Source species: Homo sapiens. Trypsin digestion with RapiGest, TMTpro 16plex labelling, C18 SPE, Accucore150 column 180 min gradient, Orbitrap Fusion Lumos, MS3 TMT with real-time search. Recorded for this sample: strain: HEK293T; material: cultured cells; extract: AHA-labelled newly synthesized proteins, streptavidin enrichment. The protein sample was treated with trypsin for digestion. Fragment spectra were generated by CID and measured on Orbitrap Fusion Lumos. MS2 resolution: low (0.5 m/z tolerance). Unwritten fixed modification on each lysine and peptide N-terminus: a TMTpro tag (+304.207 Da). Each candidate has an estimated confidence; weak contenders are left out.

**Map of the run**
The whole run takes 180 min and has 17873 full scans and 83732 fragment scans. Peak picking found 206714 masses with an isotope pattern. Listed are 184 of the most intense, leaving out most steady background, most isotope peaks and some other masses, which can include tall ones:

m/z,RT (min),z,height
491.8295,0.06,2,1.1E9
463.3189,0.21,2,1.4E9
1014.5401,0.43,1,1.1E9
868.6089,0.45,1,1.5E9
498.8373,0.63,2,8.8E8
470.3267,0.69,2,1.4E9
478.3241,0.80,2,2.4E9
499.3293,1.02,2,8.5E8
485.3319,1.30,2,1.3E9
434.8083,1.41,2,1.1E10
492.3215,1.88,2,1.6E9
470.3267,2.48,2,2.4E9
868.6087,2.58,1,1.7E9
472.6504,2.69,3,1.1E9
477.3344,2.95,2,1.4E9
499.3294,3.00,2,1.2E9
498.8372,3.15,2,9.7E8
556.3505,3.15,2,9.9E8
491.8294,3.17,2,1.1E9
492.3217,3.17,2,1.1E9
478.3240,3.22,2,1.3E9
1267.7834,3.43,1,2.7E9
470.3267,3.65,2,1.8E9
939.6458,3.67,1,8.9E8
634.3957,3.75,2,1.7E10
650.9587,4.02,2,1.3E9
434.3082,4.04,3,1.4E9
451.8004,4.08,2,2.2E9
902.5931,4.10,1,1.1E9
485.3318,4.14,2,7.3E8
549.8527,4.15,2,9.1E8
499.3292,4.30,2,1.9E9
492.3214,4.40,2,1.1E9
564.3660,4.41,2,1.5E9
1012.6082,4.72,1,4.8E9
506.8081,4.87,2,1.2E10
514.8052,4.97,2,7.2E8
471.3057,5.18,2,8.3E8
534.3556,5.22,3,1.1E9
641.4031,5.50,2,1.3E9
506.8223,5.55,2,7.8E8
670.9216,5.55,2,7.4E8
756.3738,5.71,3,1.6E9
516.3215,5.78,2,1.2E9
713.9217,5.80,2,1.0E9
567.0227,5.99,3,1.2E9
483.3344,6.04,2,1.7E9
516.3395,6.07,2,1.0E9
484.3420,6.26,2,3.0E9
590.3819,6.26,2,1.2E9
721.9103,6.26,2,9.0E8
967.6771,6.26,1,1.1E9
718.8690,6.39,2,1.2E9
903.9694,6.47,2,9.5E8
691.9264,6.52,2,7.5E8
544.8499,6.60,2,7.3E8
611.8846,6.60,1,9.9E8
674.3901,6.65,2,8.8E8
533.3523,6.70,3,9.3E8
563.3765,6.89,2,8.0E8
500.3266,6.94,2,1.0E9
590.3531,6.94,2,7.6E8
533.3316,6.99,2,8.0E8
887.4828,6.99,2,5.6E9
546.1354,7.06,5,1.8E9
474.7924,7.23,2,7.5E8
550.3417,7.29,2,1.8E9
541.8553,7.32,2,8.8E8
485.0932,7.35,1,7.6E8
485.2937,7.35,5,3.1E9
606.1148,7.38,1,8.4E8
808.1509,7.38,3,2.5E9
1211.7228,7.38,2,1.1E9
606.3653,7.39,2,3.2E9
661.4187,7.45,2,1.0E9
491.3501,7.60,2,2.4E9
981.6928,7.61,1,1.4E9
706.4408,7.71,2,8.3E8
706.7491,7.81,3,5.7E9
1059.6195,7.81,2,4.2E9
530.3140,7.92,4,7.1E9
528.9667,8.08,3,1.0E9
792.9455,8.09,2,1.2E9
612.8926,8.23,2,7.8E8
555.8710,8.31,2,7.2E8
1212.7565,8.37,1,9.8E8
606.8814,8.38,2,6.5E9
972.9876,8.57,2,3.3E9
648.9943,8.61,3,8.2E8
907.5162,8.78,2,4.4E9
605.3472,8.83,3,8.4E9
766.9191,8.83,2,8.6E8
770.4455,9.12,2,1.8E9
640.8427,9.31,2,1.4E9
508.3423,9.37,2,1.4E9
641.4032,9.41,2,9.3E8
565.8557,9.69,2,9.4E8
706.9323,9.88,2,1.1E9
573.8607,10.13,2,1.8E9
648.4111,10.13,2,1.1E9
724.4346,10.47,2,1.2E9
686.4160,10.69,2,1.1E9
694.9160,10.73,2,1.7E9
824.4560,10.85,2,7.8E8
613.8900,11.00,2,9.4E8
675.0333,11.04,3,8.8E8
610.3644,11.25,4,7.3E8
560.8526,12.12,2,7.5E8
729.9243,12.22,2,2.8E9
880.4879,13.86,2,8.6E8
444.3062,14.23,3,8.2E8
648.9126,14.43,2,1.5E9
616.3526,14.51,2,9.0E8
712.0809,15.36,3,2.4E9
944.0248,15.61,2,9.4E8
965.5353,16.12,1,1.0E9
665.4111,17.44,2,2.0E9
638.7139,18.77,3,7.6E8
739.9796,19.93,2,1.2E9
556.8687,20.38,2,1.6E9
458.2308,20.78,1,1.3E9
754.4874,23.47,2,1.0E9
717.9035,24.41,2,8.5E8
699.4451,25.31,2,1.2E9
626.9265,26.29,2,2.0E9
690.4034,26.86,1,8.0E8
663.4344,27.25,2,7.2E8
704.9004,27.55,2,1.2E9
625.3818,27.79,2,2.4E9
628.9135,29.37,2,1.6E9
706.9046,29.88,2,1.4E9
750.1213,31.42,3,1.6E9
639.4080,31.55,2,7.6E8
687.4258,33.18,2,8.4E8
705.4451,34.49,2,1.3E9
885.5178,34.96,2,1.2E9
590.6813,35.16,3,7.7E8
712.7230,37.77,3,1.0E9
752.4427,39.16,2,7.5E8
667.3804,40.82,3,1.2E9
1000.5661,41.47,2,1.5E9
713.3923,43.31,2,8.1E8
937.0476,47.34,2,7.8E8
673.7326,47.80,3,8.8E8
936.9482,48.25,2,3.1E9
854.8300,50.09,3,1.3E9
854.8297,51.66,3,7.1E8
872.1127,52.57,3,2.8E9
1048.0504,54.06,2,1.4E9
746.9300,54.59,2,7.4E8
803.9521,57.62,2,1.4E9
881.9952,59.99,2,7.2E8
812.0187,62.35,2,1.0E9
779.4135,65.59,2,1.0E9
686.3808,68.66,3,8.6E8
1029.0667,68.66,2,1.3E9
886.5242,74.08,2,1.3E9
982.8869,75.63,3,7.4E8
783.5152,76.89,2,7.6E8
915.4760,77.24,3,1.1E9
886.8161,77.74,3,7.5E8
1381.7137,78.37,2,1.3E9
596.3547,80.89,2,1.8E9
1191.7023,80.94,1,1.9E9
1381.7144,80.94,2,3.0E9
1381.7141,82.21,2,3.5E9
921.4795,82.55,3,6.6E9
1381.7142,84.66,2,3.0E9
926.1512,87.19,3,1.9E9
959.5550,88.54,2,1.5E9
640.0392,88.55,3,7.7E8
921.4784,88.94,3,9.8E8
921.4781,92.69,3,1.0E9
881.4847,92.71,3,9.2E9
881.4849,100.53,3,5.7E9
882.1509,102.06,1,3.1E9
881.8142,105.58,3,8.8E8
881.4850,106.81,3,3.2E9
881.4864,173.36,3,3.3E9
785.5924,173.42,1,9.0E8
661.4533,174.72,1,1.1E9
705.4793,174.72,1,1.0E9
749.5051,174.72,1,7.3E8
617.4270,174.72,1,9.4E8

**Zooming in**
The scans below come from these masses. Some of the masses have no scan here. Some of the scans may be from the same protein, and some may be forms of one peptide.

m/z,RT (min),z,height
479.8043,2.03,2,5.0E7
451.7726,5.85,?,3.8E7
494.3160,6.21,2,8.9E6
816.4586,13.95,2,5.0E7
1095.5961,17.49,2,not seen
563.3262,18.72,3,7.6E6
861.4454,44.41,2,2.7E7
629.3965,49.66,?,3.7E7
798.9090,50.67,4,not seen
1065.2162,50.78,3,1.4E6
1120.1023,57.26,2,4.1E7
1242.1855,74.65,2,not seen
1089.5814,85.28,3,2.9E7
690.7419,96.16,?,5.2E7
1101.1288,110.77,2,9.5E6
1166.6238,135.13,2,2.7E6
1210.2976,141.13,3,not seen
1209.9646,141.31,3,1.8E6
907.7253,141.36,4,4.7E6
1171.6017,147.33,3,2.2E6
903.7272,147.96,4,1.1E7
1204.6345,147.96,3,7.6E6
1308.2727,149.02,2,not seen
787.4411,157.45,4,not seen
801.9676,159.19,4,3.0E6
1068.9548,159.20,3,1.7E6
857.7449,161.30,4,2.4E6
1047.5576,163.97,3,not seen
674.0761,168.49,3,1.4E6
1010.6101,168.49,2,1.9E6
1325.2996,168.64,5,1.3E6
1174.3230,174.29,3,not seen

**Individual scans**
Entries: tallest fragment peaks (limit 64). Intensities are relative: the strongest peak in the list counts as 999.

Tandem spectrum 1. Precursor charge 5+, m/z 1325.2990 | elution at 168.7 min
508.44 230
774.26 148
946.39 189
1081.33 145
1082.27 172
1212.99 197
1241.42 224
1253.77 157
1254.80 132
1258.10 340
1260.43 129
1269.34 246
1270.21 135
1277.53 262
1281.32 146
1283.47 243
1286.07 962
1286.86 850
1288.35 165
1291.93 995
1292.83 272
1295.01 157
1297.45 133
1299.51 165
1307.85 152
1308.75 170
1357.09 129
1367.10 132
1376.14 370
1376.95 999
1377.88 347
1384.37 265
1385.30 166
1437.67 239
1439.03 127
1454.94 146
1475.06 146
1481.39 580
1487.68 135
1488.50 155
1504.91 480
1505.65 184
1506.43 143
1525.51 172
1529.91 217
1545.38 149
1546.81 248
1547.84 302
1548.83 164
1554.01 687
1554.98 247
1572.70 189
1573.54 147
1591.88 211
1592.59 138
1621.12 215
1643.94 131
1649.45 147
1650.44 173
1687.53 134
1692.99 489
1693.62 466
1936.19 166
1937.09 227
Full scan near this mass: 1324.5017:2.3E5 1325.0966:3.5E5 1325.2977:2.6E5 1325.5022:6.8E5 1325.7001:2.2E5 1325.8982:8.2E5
Match: not identified

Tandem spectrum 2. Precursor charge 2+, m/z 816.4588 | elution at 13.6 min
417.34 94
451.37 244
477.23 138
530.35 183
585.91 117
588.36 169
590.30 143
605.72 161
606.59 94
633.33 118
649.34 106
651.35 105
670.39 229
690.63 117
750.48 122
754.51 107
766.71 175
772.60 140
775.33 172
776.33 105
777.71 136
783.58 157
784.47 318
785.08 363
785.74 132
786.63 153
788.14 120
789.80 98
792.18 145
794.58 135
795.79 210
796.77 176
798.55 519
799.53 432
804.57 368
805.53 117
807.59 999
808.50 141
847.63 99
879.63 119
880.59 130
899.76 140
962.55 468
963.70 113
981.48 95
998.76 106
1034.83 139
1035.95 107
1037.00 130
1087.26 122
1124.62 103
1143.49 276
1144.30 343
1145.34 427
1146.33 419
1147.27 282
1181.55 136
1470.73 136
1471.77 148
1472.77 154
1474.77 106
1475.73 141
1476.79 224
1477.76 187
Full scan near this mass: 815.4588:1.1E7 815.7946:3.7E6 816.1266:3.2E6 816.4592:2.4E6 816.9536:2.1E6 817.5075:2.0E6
Match: unidentified

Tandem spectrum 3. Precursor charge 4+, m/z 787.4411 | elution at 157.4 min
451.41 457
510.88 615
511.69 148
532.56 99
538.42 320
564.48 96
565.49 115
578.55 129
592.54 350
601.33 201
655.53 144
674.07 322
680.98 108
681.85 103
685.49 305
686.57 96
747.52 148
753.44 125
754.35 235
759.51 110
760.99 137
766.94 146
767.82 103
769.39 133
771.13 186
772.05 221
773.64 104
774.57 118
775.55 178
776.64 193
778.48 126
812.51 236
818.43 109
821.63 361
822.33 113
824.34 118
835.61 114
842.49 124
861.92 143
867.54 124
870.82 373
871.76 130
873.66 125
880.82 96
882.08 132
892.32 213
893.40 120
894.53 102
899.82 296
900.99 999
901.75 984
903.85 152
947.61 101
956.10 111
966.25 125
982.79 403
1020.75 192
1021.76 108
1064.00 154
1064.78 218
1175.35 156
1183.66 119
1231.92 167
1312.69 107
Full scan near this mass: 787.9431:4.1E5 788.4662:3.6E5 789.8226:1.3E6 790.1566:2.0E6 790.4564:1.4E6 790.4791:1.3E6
Match: IIIDNM(+15.99)YYPVTLDVLHQIFSK [0.99]
Identified fragments: y1 at 451.41 | b6^2 at 510.88 | y6^2 at 532.56 | y2 at 538.42 | b7^2 at 592.54 | b8^2 at 674.07 | y3 at 685.49 | y3 iso1 at 686.57 | b4 at 759.51 | b10^2 at 772.05 | b5 at 873.66 | y13^2 at 900.99 | y14^2 at 982.79 | b6 at 1020.75 | b6 iso1 at 1021.76 | b17^2 at 1175.35 | b7 at 1183.66 | b18^2 at 1231.92

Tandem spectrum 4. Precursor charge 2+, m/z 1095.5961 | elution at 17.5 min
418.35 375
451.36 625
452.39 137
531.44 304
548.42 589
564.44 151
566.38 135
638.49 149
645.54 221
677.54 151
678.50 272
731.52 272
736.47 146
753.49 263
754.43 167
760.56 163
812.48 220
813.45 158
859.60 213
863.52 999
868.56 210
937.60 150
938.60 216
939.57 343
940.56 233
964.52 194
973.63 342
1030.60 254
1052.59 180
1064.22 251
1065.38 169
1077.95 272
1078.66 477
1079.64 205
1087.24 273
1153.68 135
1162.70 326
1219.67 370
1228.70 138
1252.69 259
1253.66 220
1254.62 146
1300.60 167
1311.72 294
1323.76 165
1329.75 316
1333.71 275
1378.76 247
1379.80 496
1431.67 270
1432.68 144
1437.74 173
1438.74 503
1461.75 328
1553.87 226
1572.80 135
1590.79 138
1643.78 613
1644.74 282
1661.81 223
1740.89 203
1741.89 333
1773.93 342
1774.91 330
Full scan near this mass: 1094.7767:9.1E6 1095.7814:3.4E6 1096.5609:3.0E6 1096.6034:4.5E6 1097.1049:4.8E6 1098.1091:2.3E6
Match: IGYSSPQTLADQSSK [0.90]
Identified fragments: b1 at 418.35 | y1 at 451.36 | y1 iso1 at 452.39 | b3 at 638.49 | y4-17 at 736.47 | y4 at 753.49 | y4 iso1 at 754.43 | b5 at 812.48 | y5 at 868.56 | y6 at 939.57 | y6 iso1 at 940.56 | y7 at 1052.59 | y8 at 1153.68 | y10 at 1378.76 | b11 at 1437.74

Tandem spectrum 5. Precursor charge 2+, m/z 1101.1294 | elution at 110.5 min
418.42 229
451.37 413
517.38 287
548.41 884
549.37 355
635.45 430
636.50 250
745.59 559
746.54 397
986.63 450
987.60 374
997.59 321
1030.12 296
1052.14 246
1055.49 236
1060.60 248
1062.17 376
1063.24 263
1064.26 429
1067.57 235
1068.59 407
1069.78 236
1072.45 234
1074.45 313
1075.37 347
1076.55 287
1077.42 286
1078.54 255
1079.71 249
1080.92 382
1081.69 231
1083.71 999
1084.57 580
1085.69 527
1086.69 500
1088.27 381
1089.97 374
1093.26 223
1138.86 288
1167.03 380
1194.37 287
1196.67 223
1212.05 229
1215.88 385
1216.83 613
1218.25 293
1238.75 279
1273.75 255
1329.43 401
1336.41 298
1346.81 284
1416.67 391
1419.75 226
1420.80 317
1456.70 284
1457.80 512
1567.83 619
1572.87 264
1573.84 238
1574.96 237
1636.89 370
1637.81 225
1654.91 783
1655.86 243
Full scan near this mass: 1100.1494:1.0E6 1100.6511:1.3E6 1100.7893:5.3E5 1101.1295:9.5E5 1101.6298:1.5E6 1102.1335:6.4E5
Match: LVIDQIDNGFFSPK [0.99]
Identified fragments: b1 at 418.42 | y1 at 451.37 | b2 at 517.38 | y2 at 548.41 | y2 iso1 at 549.37 | y3 at 635.45 | b4 at 745.59 | y6 or b6 at 986.63 | b7-18 at 1083.71 | b7-18 iso1 at 1084.57 | y8 or b8 at 1215.88 | b10 at 1419.75 | y10 at 1456.70 | b12-17 at 1636.89 | b12-17 iso1 at 1637.81

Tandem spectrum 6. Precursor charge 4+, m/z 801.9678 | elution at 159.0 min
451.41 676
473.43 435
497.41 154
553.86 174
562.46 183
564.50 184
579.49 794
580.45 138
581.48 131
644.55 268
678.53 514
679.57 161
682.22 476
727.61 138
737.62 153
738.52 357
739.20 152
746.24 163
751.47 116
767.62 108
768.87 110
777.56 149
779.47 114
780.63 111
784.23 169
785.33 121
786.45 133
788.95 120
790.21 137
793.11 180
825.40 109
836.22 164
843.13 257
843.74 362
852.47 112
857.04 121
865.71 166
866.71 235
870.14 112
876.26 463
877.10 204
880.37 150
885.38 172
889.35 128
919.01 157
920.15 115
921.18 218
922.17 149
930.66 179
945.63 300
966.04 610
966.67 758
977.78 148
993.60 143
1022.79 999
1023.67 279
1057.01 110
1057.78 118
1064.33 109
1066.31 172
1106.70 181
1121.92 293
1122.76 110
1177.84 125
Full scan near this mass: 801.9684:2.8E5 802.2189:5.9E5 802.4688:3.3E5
Match: IYVAELIQQLQQQALSEPAVVQK [0.99]
Identified fragments: y1 at 451.41 | y6^2 at 473.43 | y2-17 at 562.46 | y2 at 579.49 | y2 iso1 at 580.45 | y3 at 678.53 | y3 iso1 at 679.57 | y11^2 at 737.62 | b10^2 at 738.52 | b4 at 751.47 | y4 at 777.56 | y13^2 at 865.71 | b12^2 at 866.71 | b13^2 at 930.66 | y6 at 945.63 | b14^2 at 966.04 | b6 at 993.60 | b15^2 at 1022.79 | b16^2 at 1066.31 | b7 or y17^2 at 1106.70

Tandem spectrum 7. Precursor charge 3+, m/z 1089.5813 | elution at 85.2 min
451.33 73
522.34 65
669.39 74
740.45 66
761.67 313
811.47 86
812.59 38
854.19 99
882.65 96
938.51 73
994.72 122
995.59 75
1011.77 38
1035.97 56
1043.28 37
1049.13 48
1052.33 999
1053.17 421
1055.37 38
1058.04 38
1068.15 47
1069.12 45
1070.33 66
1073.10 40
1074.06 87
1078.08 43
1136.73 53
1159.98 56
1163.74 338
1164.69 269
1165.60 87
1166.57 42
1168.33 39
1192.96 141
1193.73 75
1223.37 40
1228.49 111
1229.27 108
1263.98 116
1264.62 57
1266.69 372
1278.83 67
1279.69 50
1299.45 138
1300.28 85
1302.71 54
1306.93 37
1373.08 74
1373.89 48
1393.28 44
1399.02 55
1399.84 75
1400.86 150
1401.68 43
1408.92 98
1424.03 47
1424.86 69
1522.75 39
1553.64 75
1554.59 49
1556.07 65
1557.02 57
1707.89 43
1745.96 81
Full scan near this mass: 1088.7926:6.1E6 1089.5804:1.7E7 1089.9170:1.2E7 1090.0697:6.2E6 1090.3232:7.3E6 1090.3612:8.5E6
Match: DYTRPDLPSGDGQ(+0.98)PALDPAIAAAFAK [0.55]; or DYTR(+0.98)PDLPSGDGQPALDPAIAAAFAK [0.20]; or something unlisted [0.25]
Identified fragments, taking the likeliest candidate: y1 at 451.33 | y2 at 522.34 | y3 at 669.39 | y4 at 740.45 | b11^2 at 761.67 | y5 at 811.47 | y5 iso1 at 812.59 | b13^2 at 854.19 | y6 at 882.65 | b15^2 at 938.51 | y18-17^2 or b16^2 at 994.72 | b17^2 or b6 at 1052.33 | b19^2 at 1136.73 | y9 at 1163.74 | y9 iso1 at 1164.69 | b20^2 at 1192.96 | b21^2 at 1228.49 | b22^2 at 1263.98 | y10 at 1278.83 | y10 iso1 at 1279.69 | b23^2 at 1299.45 | b24^2 at 1373.08 | b25^2 at 1408.92 | b13 at 1707.89 | y15 at 1745.96

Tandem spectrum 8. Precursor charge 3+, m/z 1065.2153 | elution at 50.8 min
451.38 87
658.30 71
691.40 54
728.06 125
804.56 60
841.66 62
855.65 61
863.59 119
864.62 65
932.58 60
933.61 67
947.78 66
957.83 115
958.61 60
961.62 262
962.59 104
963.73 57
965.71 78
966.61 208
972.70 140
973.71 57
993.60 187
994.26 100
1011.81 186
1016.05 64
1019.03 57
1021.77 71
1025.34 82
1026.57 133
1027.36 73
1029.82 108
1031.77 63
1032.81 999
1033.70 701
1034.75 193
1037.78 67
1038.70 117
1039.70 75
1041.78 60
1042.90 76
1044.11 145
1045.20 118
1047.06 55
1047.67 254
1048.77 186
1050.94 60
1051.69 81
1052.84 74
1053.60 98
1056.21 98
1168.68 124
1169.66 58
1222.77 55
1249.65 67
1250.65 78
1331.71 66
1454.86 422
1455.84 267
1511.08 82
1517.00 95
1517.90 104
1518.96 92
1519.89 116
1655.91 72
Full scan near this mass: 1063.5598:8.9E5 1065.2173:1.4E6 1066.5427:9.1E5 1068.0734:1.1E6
Match: DSALIQMADGNQSQLAMNHLNGQK picked at isotope +1 [0.50]; or something unlisted [0.50]
Identified fragments: y1 at 451.38 | b4 at 691.40 | b5 at 804.56 | y5 at 863.59 | y5 iso1 at 864.62 | b6 at 932.58 | b16-18^2 at 965.71 | y15^2 at 972.70 | y16^2 at 1029.82 | b9 at 1249.65

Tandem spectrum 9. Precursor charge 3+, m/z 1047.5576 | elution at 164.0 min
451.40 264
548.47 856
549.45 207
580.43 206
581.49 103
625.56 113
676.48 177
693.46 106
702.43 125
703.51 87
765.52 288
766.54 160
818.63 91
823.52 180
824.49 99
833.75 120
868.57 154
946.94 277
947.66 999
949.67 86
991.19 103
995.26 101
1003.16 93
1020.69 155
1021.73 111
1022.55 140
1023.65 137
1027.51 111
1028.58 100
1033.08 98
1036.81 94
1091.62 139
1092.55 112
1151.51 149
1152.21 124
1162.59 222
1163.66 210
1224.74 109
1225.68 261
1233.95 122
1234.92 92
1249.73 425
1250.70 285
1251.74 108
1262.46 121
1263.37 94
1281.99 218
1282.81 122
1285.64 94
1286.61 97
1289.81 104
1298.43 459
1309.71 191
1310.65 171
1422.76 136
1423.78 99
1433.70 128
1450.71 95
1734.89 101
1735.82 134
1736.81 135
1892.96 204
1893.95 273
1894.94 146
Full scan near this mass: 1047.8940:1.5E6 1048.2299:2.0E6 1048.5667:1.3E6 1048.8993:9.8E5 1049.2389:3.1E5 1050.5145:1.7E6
Match: EFAIPEEEAEWVGLTLEEAIEK [0.90]
Identified fragments: y1 at 451.40 | y2 at 580.43 | y3-17 at 676.48 | y3 at 693.46 | b4 at 765.52 | b4 iso1 at 766.54 | b11^2 at 818.63 | y14^2 at 946.94 | y6 at 1022.55 | b19^2 at 1224.74 | b8 at 1249.73 | b8 iso1 at 1250.70 | b12 at 1734.89 | b12 iso1 at 1735.82

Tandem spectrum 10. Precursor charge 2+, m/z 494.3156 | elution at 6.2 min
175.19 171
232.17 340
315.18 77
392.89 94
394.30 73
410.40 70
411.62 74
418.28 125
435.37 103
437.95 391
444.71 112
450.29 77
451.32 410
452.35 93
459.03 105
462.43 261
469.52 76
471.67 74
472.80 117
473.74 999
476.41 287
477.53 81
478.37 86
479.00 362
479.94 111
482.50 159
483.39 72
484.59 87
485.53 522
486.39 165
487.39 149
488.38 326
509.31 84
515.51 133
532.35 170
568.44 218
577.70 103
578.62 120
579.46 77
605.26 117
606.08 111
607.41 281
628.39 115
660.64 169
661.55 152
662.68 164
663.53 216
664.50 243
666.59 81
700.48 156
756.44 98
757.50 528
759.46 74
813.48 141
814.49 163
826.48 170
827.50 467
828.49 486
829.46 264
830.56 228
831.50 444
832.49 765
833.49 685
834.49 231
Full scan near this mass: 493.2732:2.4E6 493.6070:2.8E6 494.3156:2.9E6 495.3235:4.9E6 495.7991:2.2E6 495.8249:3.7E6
Match: no reliable match

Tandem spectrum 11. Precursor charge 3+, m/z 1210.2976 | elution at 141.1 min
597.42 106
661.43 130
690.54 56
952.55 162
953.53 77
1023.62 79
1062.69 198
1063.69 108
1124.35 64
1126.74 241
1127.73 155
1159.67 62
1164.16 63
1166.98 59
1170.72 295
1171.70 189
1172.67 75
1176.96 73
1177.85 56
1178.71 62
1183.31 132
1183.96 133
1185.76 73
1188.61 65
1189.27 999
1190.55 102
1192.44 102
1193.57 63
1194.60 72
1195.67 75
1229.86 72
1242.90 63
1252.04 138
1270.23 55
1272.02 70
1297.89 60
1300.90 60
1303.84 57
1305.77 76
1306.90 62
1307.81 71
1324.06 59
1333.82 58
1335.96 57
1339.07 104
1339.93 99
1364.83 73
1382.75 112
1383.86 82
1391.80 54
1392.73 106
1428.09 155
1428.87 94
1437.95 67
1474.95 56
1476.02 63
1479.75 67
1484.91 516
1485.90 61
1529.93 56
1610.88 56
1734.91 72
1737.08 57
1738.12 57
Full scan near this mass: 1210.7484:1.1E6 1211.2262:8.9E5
Match: GAGTVFDAFPDQ(+0.98)VAIQLNDTHPALAIPELM(+15.99)R [0.45]; or GAGTVFDAFPDQVAIQLN(+0.98)DTHPALAIPELM(+15.99)R [0.25]; or GAGTVFDAFPDQVAIQ(+0.98)LNDTHPALAIPELM(+15.99)R [0.15]; or something unlisted [0.15]
Identified fragments, taking the likeliest candidate: y5 at 661.43 | b5 at 690.54 | b7 at 952.55 | b7 iso1 at 953.53 | b8 at 1023.62 | y10 at 1126.74 | y10 iso1 at 1127.73 | b9 at 1170.72 | b9 iso1 at 1171.70 | b20^2 at 1183.96 | b21^2 at 1252.04 | b22^2 at 1300.90 | y23^2 at 1303.84 | y24^2 at 1339.07 | y12 at 1364.83 | b11 at 1382.75 | b11 iso1 at 1383.86 | b24^2 at 1392.73 | b25^2 at 1428.09 | y13 at 1479.75 | b26^2 at 1484.91 | b13 at 1610.88

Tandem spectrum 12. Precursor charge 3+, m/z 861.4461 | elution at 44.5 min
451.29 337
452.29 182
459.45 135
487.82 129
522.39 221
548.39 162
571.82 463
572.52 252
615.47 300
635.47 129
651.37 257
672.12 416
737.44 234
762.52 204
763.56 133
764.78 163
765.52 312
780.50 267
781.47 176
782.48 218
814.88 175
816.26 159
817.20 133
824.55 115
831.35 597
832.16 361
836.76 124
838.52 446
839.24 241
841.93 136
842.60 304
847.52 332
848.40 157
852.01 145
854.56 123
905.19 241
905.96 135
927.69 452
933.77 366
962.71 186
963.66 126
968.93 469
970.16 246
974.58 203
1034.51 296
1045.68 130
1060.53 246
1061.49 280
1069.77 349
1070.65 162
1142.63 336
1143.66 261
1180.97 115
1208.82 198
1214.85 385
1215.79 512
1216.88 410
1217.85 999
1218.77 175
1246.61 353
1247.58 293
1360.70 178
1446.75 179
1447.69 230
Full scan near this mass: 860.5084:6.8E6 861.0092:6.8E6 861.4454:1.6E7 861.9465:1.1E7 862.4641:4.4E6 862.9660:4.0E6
Match: none found

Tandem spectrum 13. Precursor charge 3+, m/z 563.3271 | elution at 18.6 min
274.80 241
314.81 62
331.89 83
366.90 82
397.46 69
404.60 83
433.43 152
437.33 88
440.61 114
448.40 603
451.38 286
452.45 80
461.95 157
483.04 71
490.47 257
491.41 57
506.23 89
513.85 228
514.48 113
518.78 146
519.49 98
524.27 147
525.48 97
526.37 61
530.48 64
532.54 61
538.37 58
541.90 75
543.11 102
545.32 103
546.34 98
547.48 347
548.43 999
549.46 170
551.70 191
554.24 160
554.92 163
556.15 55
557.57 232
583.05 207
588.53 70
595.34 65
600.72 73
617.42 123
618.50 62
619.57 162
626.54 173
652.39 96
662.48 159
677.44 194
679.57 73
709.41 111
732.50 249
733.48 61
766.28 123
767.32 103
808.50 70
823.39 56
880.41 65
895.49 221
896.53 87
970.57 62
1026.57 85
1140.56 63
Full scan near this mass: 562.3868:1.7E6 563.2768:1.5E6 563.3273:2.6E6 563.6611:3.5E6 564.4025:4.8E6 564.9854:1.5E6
Match: VSQLYMNPK [0.99]
Identified fragments: y2^2 at 274.80 | y3^2 at 331.89 | b4^2 at 366.90 | y4^2 at 397.46 | b5^2 at 448.40 | y1 at 451.38 | y1 iso1 at 452.45 | b2 at 491.41 | b6^2 at 513.85 | y2-18 at 530.48 | y2 at 548.43 | y2 iso1 at 549.46 | parent-18^3 at 557.57 | b8^2 or b3 at 619.57 | y3 at 662.48 | b4 at 732.50 | b4 iso1 at 733.48 | b5 at 895.49 | b5 iso1 at 896.53 | b6 at 1026.57 | b7 at 1140.56

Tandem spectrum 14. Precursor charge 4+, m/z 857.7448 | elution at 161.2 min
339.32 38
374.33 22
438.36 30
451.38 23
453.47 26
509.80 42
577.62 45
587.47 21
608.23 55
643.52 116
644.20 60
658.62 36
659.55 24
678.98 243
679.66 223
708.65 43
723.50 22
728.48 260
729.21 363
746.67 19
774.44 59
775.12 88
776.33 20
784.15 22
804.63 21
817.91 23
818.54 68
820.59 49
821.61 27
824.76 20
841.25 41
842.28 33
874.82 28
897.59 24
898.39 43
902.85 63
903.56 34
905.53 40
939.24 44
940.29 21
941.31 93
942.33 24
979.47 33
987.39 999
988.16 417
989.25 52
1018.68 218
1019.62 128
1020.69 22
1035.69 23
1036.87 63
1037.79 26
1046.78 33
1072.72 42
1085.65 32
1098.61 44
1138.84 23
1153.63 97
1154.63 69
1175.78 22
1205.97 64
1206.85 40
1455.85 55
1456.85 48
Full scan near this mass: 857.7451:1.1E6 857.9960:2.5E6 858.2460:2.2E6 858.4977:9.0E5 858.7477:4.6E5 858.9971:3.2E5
Match: ETSLLGLPVAAVPGALSPLAIPNAAAAAAAAAAGR [0.90]
Identified fragments: y4 at 374.33 | y7 at 587.47 | b10^2 at 643.52 | b11^2 at 678.98 | b12^2 at 728.48 | y9 at 729.21 | y18^2 at 774.44 | y19^2 at 817.91 | b6 at 905.53 | b17^2 at 941.31 | y23^2 at 987.39 | b7 at 1018.68 | b7 iso1 at 1019.62 | y14 at 1153.63 | y14 iso1 at 1154.63 | y28^2 at 1205.97 | b12 at 1455.85

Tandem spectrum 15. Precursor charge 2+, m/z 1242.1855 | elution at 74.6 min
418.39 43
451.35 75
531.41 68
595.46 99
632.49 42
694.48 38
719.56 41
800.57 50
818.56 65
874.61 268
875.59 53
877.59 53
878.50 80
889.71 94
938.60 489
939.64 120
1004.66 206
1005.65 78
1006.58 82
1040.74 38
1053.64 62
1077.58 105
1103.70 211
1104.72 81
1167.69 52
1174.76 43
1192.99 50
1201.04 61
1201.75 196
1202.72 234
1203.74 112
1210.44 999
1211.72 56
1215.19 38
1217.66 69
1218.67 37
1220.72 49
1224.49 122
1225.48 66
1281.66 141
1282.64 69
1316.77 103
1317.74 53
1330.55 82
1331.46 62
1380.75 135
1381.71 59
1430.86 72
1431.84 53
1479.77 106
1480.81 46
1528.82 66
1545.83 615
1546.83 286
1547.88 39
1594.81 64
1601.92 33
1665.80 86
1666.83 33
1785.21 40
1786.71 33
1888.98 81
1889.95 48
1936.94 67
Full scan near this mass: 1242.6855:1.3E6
Match: LITSVADVVNNDPM(+15.99)VGSK [0.99]
Identified fragments: b1 at 418.39 | y1 at 451.35 | b2 at 531.41 | y3 at 595.46 | b3 at 632.49 | y4 at 694.48 | b4 at 719.56 | b5-18 at 800.57 | b5 at 818.56 | b6 at 889.71 | y6 at 938.60 | y6 iso1 at 939.64 | b7 at 1004.66 | b7 iso1 at 1005.65 | y7 at 1053.64 | b8 at 1103.70 | b8 iso1 at 1104.72 | y8 at 1167.69 | a9 at 1174.76 | b9 at 1202.72 | b9 iso1 at 1203.74 | y9 at 1281.66 | y9 iso1 at 1282.64 | b10 at 1316.77 | b10 iso1 at 1317.74 | y10 at 1380.75 | y10 iso1 at 1381.71 | b11 at 1430.86 | b11 iso1 at 1431.84 | y11 at 1479.77 | y11 iso1 at 1480.81 | b12-17 at 1528.82 | b12 at 1545.83 | b12 iso1 at 1546.83 | y12 at 1594.81 | y13 at 1665.80 | y13 iso1 at 1666.83 | b15 at 1888.98 | b15 iso1 at 1889.95

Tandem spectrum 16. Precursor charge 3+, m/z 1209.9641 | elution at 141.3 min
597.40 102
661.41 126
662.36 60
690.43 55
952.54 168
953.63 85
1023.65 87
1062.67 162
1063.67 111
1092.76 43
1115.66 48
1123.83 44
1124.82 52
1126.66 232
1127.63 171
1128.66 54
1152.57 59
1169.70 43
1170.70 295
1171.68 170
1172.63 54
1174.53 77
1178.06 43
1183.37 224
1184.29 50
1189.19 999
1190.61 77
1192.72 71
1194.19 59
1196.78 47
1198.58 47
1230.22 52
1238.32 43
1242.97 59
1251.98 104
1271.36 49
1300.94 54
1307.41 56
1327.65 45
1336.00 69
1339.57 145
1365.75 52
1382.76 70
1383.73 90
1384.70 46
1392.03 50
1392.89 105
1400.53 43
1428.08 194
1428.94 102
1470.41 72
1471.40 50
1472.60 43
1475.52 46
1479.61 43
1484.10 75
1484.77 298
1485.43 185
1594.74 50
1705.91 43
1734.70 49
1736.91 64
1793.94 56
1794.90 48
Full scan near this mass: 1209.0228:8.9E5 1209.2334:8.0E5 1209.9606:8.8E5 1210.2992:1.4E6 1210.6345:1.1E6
Match: GAGTVFDAFPDQVAIQLNDTHPALAIPELM(+15.99)R [0.90]
Identified fragments: y5 at 661.41 | y5 iso1 at 662.36 | b5 at 690.43 | b7 at 952.54 | b7 iso1 at 953.63 | b8 at 1023.65 | y10 at 1126.66 | y10 iso1 at 1127.63 | b9-18 at 1152.57 | b9 at 1170.70 | b9 iso1 at 1171.68 | b20^2 at 1183.37 | b21^2 at 1251.98 | b11 at 1382.76 | b25^2 at 1428.08 | b26^2 at 1484.77 | b15 at 1793.94 | b15 iso1 at 1794.90

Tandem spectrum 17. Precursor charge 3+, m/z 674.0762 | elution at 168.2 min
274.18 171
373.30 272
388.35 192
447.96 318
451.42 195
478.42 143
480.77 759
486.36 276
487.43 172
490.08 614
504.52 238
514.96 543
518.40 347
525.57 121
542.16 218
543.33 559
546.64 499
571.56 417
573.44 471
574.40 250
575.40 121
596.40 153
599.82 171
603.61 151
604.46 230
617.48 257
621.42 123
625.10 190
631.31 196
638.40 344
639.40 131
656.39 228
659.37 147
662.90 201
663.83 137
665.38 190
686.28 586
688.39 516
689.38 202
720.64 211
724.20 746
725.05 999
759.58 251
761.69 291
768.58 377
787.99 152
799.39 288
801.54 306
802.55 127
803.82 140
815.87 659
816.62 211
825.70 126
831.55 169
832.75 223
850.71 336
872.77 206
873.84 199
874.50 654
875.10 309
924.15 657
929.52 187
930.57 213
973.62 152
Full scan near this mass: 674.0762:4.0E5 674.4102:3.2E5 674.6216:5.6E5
Match: ISVINFLDQLSLVVR [0.90]
Identified fragments: y2 at 274.18 | y3 at 373.30 | y4 at 486.36 | b7^2 at 546.64 | y5 at 573.44 | b3 at 604.46 | y6 at 686.28 | b5 at 831.55 | b13^2 at 874.50 | y8 at 929.52

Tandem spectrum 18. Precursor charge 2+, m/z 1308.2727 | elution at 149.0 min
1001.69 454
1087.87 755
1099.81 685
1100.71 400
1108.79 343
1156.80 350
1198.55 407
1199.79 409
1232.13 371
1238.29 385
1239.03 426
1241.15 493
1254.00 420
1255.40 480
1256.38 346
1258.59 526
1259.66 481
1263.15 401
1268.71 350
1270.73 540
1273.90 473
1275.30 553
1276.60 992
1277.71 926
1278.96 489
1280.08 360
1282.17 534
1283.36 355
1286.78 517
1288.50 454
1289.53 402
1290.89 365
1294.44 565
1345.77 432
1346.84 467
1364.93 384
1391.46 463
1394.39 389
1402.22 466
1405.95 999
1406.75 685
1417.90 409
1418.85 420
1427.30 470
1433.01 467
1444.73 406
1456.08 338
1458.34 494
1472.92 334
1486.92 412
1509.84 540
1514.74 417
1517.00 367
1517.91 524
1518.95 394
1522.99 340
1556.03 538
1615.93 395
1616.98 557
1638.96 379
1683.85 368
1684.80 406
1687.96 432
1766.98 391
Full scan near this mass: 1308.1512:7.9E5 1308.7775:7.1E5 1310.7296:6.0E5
Match: LKQEYFVVAATLQDIIR [0.90]
Identified fragments: y10 or y16^2 at 1099.81 | y11 at 1198.55 | b5 at 1270.73 | y12 at 1345.77 | b6 at 1417.90 | b6 iso1 at 1418.85 | b7 at 1517.00 | b8 at 1615.93

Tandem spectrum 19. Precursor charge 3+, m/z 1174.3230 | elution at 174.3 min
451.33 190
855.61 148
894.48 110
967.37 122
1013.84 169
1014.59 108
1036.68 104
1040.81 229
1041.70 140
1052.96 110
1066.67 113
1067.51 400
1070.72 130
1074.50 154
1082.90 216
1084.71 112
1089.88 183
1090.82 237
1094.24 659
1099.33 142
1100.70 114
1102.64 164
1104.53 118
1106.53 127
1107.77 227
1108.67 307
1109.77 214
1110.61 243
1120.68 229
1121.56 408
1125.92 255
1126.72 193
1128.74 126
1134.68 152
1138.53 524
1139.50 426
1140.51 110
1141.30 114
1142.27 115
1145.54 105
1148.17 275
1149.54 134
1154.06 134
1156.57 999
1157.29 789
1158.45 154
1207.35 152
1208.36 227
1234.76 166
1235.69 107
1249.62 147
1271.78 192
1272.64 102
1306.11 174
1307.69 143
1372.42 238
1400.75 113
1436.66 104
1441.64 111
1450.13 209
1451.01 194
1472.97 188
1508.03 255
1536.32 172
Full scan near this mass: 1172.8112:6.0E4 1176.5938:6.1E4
Match: HVPDWVWIVVGILNFVAYTLDGVDGK [0.90]
Identified fragments: y1 at 451.33 | y6 at 894.48 | b14^2 at 967.37 | b15^2 at 1040.81 | y8 at 1108.67 | y8 iso1 at 1109.77 | b17^2 at 1125.92 | y19^2 at 1149.54 | b18^2 at 1207.35 | y9 at 1271.78 | y9 iso1 at 1272.64 | b22^2 at 1400.75 | b9 at 1436.66 | b23^2 at 1450.13 | b25^2 at 1536.32

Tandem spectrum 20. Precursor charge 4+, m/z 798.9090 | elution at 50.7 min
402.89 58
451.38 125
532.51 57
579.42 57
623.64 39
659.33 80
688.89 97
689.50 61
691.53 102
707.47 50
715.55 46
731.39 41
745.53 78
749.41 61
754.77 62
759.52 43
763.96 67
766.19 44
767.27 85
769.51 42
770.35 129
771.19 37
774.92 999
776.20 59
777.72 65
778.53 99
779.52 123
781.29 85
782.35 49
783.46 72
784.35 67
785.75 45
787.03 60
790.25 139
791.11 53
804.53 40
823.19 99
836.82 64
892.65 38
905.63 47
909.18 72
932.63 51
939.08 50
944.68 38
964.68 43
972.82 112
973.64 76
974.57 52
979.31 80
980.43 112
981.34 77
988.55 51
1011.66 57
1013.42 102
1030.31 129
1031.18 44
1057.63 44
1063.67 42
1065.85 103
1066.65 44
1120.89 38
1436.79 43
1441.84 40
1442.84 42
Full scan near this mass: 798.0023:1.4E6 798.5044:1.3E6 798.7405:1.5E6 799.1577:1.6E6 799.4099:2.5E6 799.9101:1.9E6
Match: DSALIQMADGNQSQLAMNHLNGQK [0.90]
Identified fragments: y1 at 451.38 | y2 at 579.42 | y9^2 at 659.33 | b4 at 691.53 | b12^2 at 774.92 | y11^2 at 779.52 | b5 at 804.53 | y12^2 at 823.19 | b6 at 932.63 | b15^2 at 939.08 | y15^2 at 972.82 | y16^2 at 1030.31 | b7 at 1063.67 | y17^2 at 1065.85

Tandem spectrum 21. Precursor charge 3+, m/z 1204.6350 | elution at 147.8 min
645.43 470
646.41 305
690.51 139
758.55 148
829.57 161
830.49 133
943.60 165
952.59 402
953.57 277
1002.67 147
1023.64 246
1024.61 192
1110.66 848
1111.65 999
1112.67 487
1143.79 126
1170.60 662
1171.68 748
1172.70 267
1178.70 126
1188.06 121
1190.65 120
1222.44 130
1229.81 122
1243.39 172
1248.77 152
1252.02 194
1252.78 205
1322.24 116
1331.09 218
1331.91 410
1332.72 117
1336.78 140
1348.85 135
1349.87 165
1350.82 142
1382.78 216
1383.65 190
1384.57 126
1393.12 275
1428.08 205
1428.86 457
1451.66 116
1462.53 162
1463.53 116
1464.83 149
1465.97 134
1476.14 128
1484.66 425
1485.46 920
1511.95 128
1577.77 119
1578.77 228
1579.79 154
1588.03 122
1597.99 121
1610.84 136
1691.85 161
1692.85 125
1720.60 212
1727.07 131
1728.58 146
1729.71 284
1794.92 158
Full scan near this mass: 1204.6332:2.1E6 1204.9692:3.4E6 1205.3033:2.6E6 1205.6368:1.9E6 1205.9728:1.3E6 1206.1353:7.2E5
Relative to scan 16, the neutral mass is about 15.99 Da lighter. The peaks in common include scan 16's b5, b7, b8, b9, b11, b21^2, b25^2 and b26^2. Shifted by that mass: scan 16's y5 to 645.43, y10 to 1110.66.
Match: GAGTVFDAFPDQVAIQLNDTHPALAIPELMR [0.90]
Identified fragments: y5 at 645.43 | b5 at 690.51 | y6 at 758.55 | y7 at 829.57 | b7 at 952.59 | b7 iso1 at 953.57 | b8 at 1023.64 | b8 iso1 at 1024.61 | y10 at 1110.66 | b9 at 1170.60 | b21^2 at 1252.02 | y24^2 at 1331.09 | y12 at 1348.85 | b11 at 1382.78 | b11 iso1 at 1383.65 | b25^2 at 1428.08 | b26^2 at 1484.66 | y14 at 1577.77

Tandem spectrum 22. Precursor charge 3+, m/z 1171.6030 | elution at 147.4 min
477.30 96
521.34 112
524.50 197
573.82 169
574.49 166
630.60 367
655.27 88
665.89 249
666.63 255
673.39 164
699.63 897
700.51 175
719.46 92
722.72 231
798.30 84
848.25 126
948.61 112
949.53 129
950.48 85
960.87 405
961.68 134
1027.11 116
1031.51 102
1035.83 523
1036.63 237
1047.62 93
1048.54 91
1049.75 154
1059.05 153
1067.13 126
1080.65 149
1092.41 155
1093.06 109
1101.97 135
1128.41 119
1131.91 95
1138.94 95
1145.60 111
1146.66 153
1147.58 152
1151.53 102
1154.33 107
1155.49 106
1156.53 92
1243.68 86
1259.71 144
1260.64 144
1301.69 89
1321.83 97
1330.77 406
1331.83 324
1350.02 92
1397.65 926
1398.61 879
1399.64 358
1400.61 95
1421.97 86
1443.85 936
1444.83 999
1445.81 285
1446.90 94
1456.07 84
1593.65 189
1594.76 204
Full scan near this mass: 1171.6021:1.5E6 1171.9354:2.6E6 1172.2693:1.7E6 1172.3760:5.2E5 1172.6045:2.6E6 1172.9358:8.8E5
Match: WIDTQVVLALPYDTPVPGYMNNTVNTMR [0.99]
Identified fragments: y4 at 521.34 | b8^2 at 630.60 | y12^2 at 699.63 | b3 at 719.46 | y15^2 at 848.25 | b5 at 948.61 | y8 at 949.53 | y8 iso1 at 950.48 | b14^2 at 960.87 | y18^2 at 1035.83 | b6 at 1047.62 | b16-18^2 at 1049.75 | b16^2 at 1059.05 | y9 at 1080.65 | y19^2 at 1092.41 | b7 at 1146.66 | y10 at 1243.68 | b8 at 1259.71 | b9 at 1330.77 | b9 iso1 at 1331.83 | y12 at 1397.65 | y12 iso1 at 1398.61 | b10 at 1443.85 | b10 iso1 at 1444.83 | y14 at 1593.65 | y14 iso1 at 1594.76

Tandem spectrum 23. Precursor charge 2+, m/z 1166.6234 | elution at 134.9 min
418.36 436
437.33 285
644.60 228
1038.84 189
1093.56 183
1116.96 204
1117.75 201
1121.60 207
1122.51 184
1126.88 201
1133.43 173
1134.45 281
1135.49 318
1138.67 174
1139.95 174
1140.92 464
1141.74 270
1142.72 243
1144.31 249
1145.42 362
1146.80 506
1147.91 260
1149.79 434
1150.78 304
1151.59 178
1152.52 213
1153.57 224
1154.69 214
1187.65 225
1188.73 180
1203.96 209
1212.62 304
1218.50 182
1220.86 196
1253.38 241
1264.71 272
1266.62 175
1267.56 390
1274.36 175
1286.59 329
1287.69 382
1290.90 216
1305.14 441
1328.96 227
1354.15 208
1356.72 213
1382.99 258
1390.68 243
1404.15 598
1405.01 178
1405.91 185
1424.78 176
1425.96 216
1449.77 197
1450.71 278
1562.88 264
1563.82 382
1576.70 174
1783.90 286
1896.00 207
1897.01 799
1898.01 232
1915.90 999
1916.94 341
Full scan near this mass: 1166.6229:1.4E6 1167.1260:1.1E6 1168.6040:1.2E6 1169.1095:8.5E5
Match: IPELGEEDVYIGYLPLAH [0.35]; or something unlisted [0.65]
Identified fragments: b1 at 418.36 | y4 at 437.33 | b8 at 1187.65 | b8 iso1 at 1188.73 | b9 at 1286.59 | b10 at 1449.77 | b11 at 1562.88 | b14 at 1896.00

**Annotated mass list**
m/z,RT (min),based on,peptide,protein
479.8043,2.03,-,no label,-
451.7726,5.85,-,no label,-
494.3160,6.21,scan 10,no label,-
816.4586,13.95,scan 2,no label,-
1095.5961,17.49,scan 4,IGYSSPQTLADQSSK,ACSL3
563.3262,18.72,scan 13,VSQLYMNPK,PYGL
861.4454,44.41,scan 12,no label,-
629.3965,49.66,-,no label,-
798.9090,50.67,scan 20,DSALIQMADGNQSQLAMNHLNGQK,PTBP2
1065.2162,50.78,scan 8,DSALIQMADGNQSQLAMNHLNGQK picked at isotope +1 (uncertain),"PTBP2, if the peptide is right"
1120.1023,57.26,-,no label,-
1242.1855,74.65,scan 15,LITSVADVVNNDPM(+15.99)VGSK,PYGL
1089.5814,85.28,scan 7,DYTRPDLPSGDGQ(+0.98)PALDPAIAAAFAK (uncertain),"PTBP2, if the peptide is right"
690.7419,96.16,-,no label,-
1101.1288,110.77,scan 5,LVIDQIDNGFFSPK,PYGL
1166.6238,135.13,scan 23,IPELGEEDVYIGYLPLAH (only a guess),"ACSL3, if the peptide is right"
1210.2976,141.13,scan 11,GAGTVFDAFPDQ(+0.98)VAIQLNDTHPALAIPELM(+15.99)R (site uncertain),PYGL
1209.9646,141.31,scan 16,GAGTVFDAFPDQVAIQLNDTHPALAIPELM(+15.99)R,PYGL
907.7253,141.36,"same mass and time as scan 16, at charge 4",GAGTVFDAFPDQVAIQLNDTHPALAIPELM(+15.99)R,PYGL
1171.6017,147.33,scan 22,WIDTQVVLALPYDTPVPGYMNNTVNTMR,PYGL
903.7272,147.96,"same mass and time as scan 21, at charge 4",GAGTVFDAFPDQVAIQLNDTHPALAIPELMR,PYGL
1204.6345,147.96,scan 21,GAGTVFDAFPDQVAIQLNDTHPALAIPELMR,PYGL
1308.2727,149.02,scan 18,LKQEYFVVAATLQDIIR,PYGL (or a close relative)
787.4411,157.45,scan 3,IIIDNM(+15.99)YYPVTLDVLHQIFSK,PTBP2
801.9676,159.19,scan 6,IYVAELIQQLQQQALSEPAVVQK,MRPL28
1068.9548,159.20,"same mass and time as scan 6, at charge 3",IYVAELIQQLQQQALSEPAVVQK,MRPL28
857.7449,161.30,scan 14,ETSLLGLPVAAVPGALSPLAIPNAAAAAAAAAAGR,a variant or close relative of PTBP2
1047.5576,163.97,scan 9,EFAIPEEEAEWVGLTLEEAIEK,MRPL28
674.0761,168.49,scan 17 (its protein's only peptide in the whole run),ISVINFLDQLSLVVR,LAGE3 (rests on one peptide)
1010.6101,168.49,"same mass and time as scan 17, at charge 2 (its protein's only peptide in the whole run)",ISVINFLDQLSLVVR,LAGE3 (rests on one peptide)
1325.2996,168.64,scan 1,no label,-
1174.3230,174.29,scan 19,HVPDWVWIVVGILNFVAYTLDGVDGK,SELENOI

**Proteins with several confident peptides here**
- Scans 3, 14 and 20: 3 peptides of Polypyrimidine tract-binding protein 2 (PTBP2, Q9UKA9) or of its close relatives. Scans 7 and 8 may belong here too.
- Scans 5, 11, 13, 15, 16, 18, 21 and 22: 6 peptides of Glycogen phosphorylase, liver form (PYGL, P06737). These scans cover residues 216-243, 294-310, 322-352, 623-640, 741-754 and 788-796 of its 847 residues. 1 of the peptides could also come from a close relative.
- Scans 6 and 9: 2 peptides of Large ribosomal subunit protein bL28m (MRPL28, Q13084). These scans cover residues 193-214 and 229-251 of its 256 residues.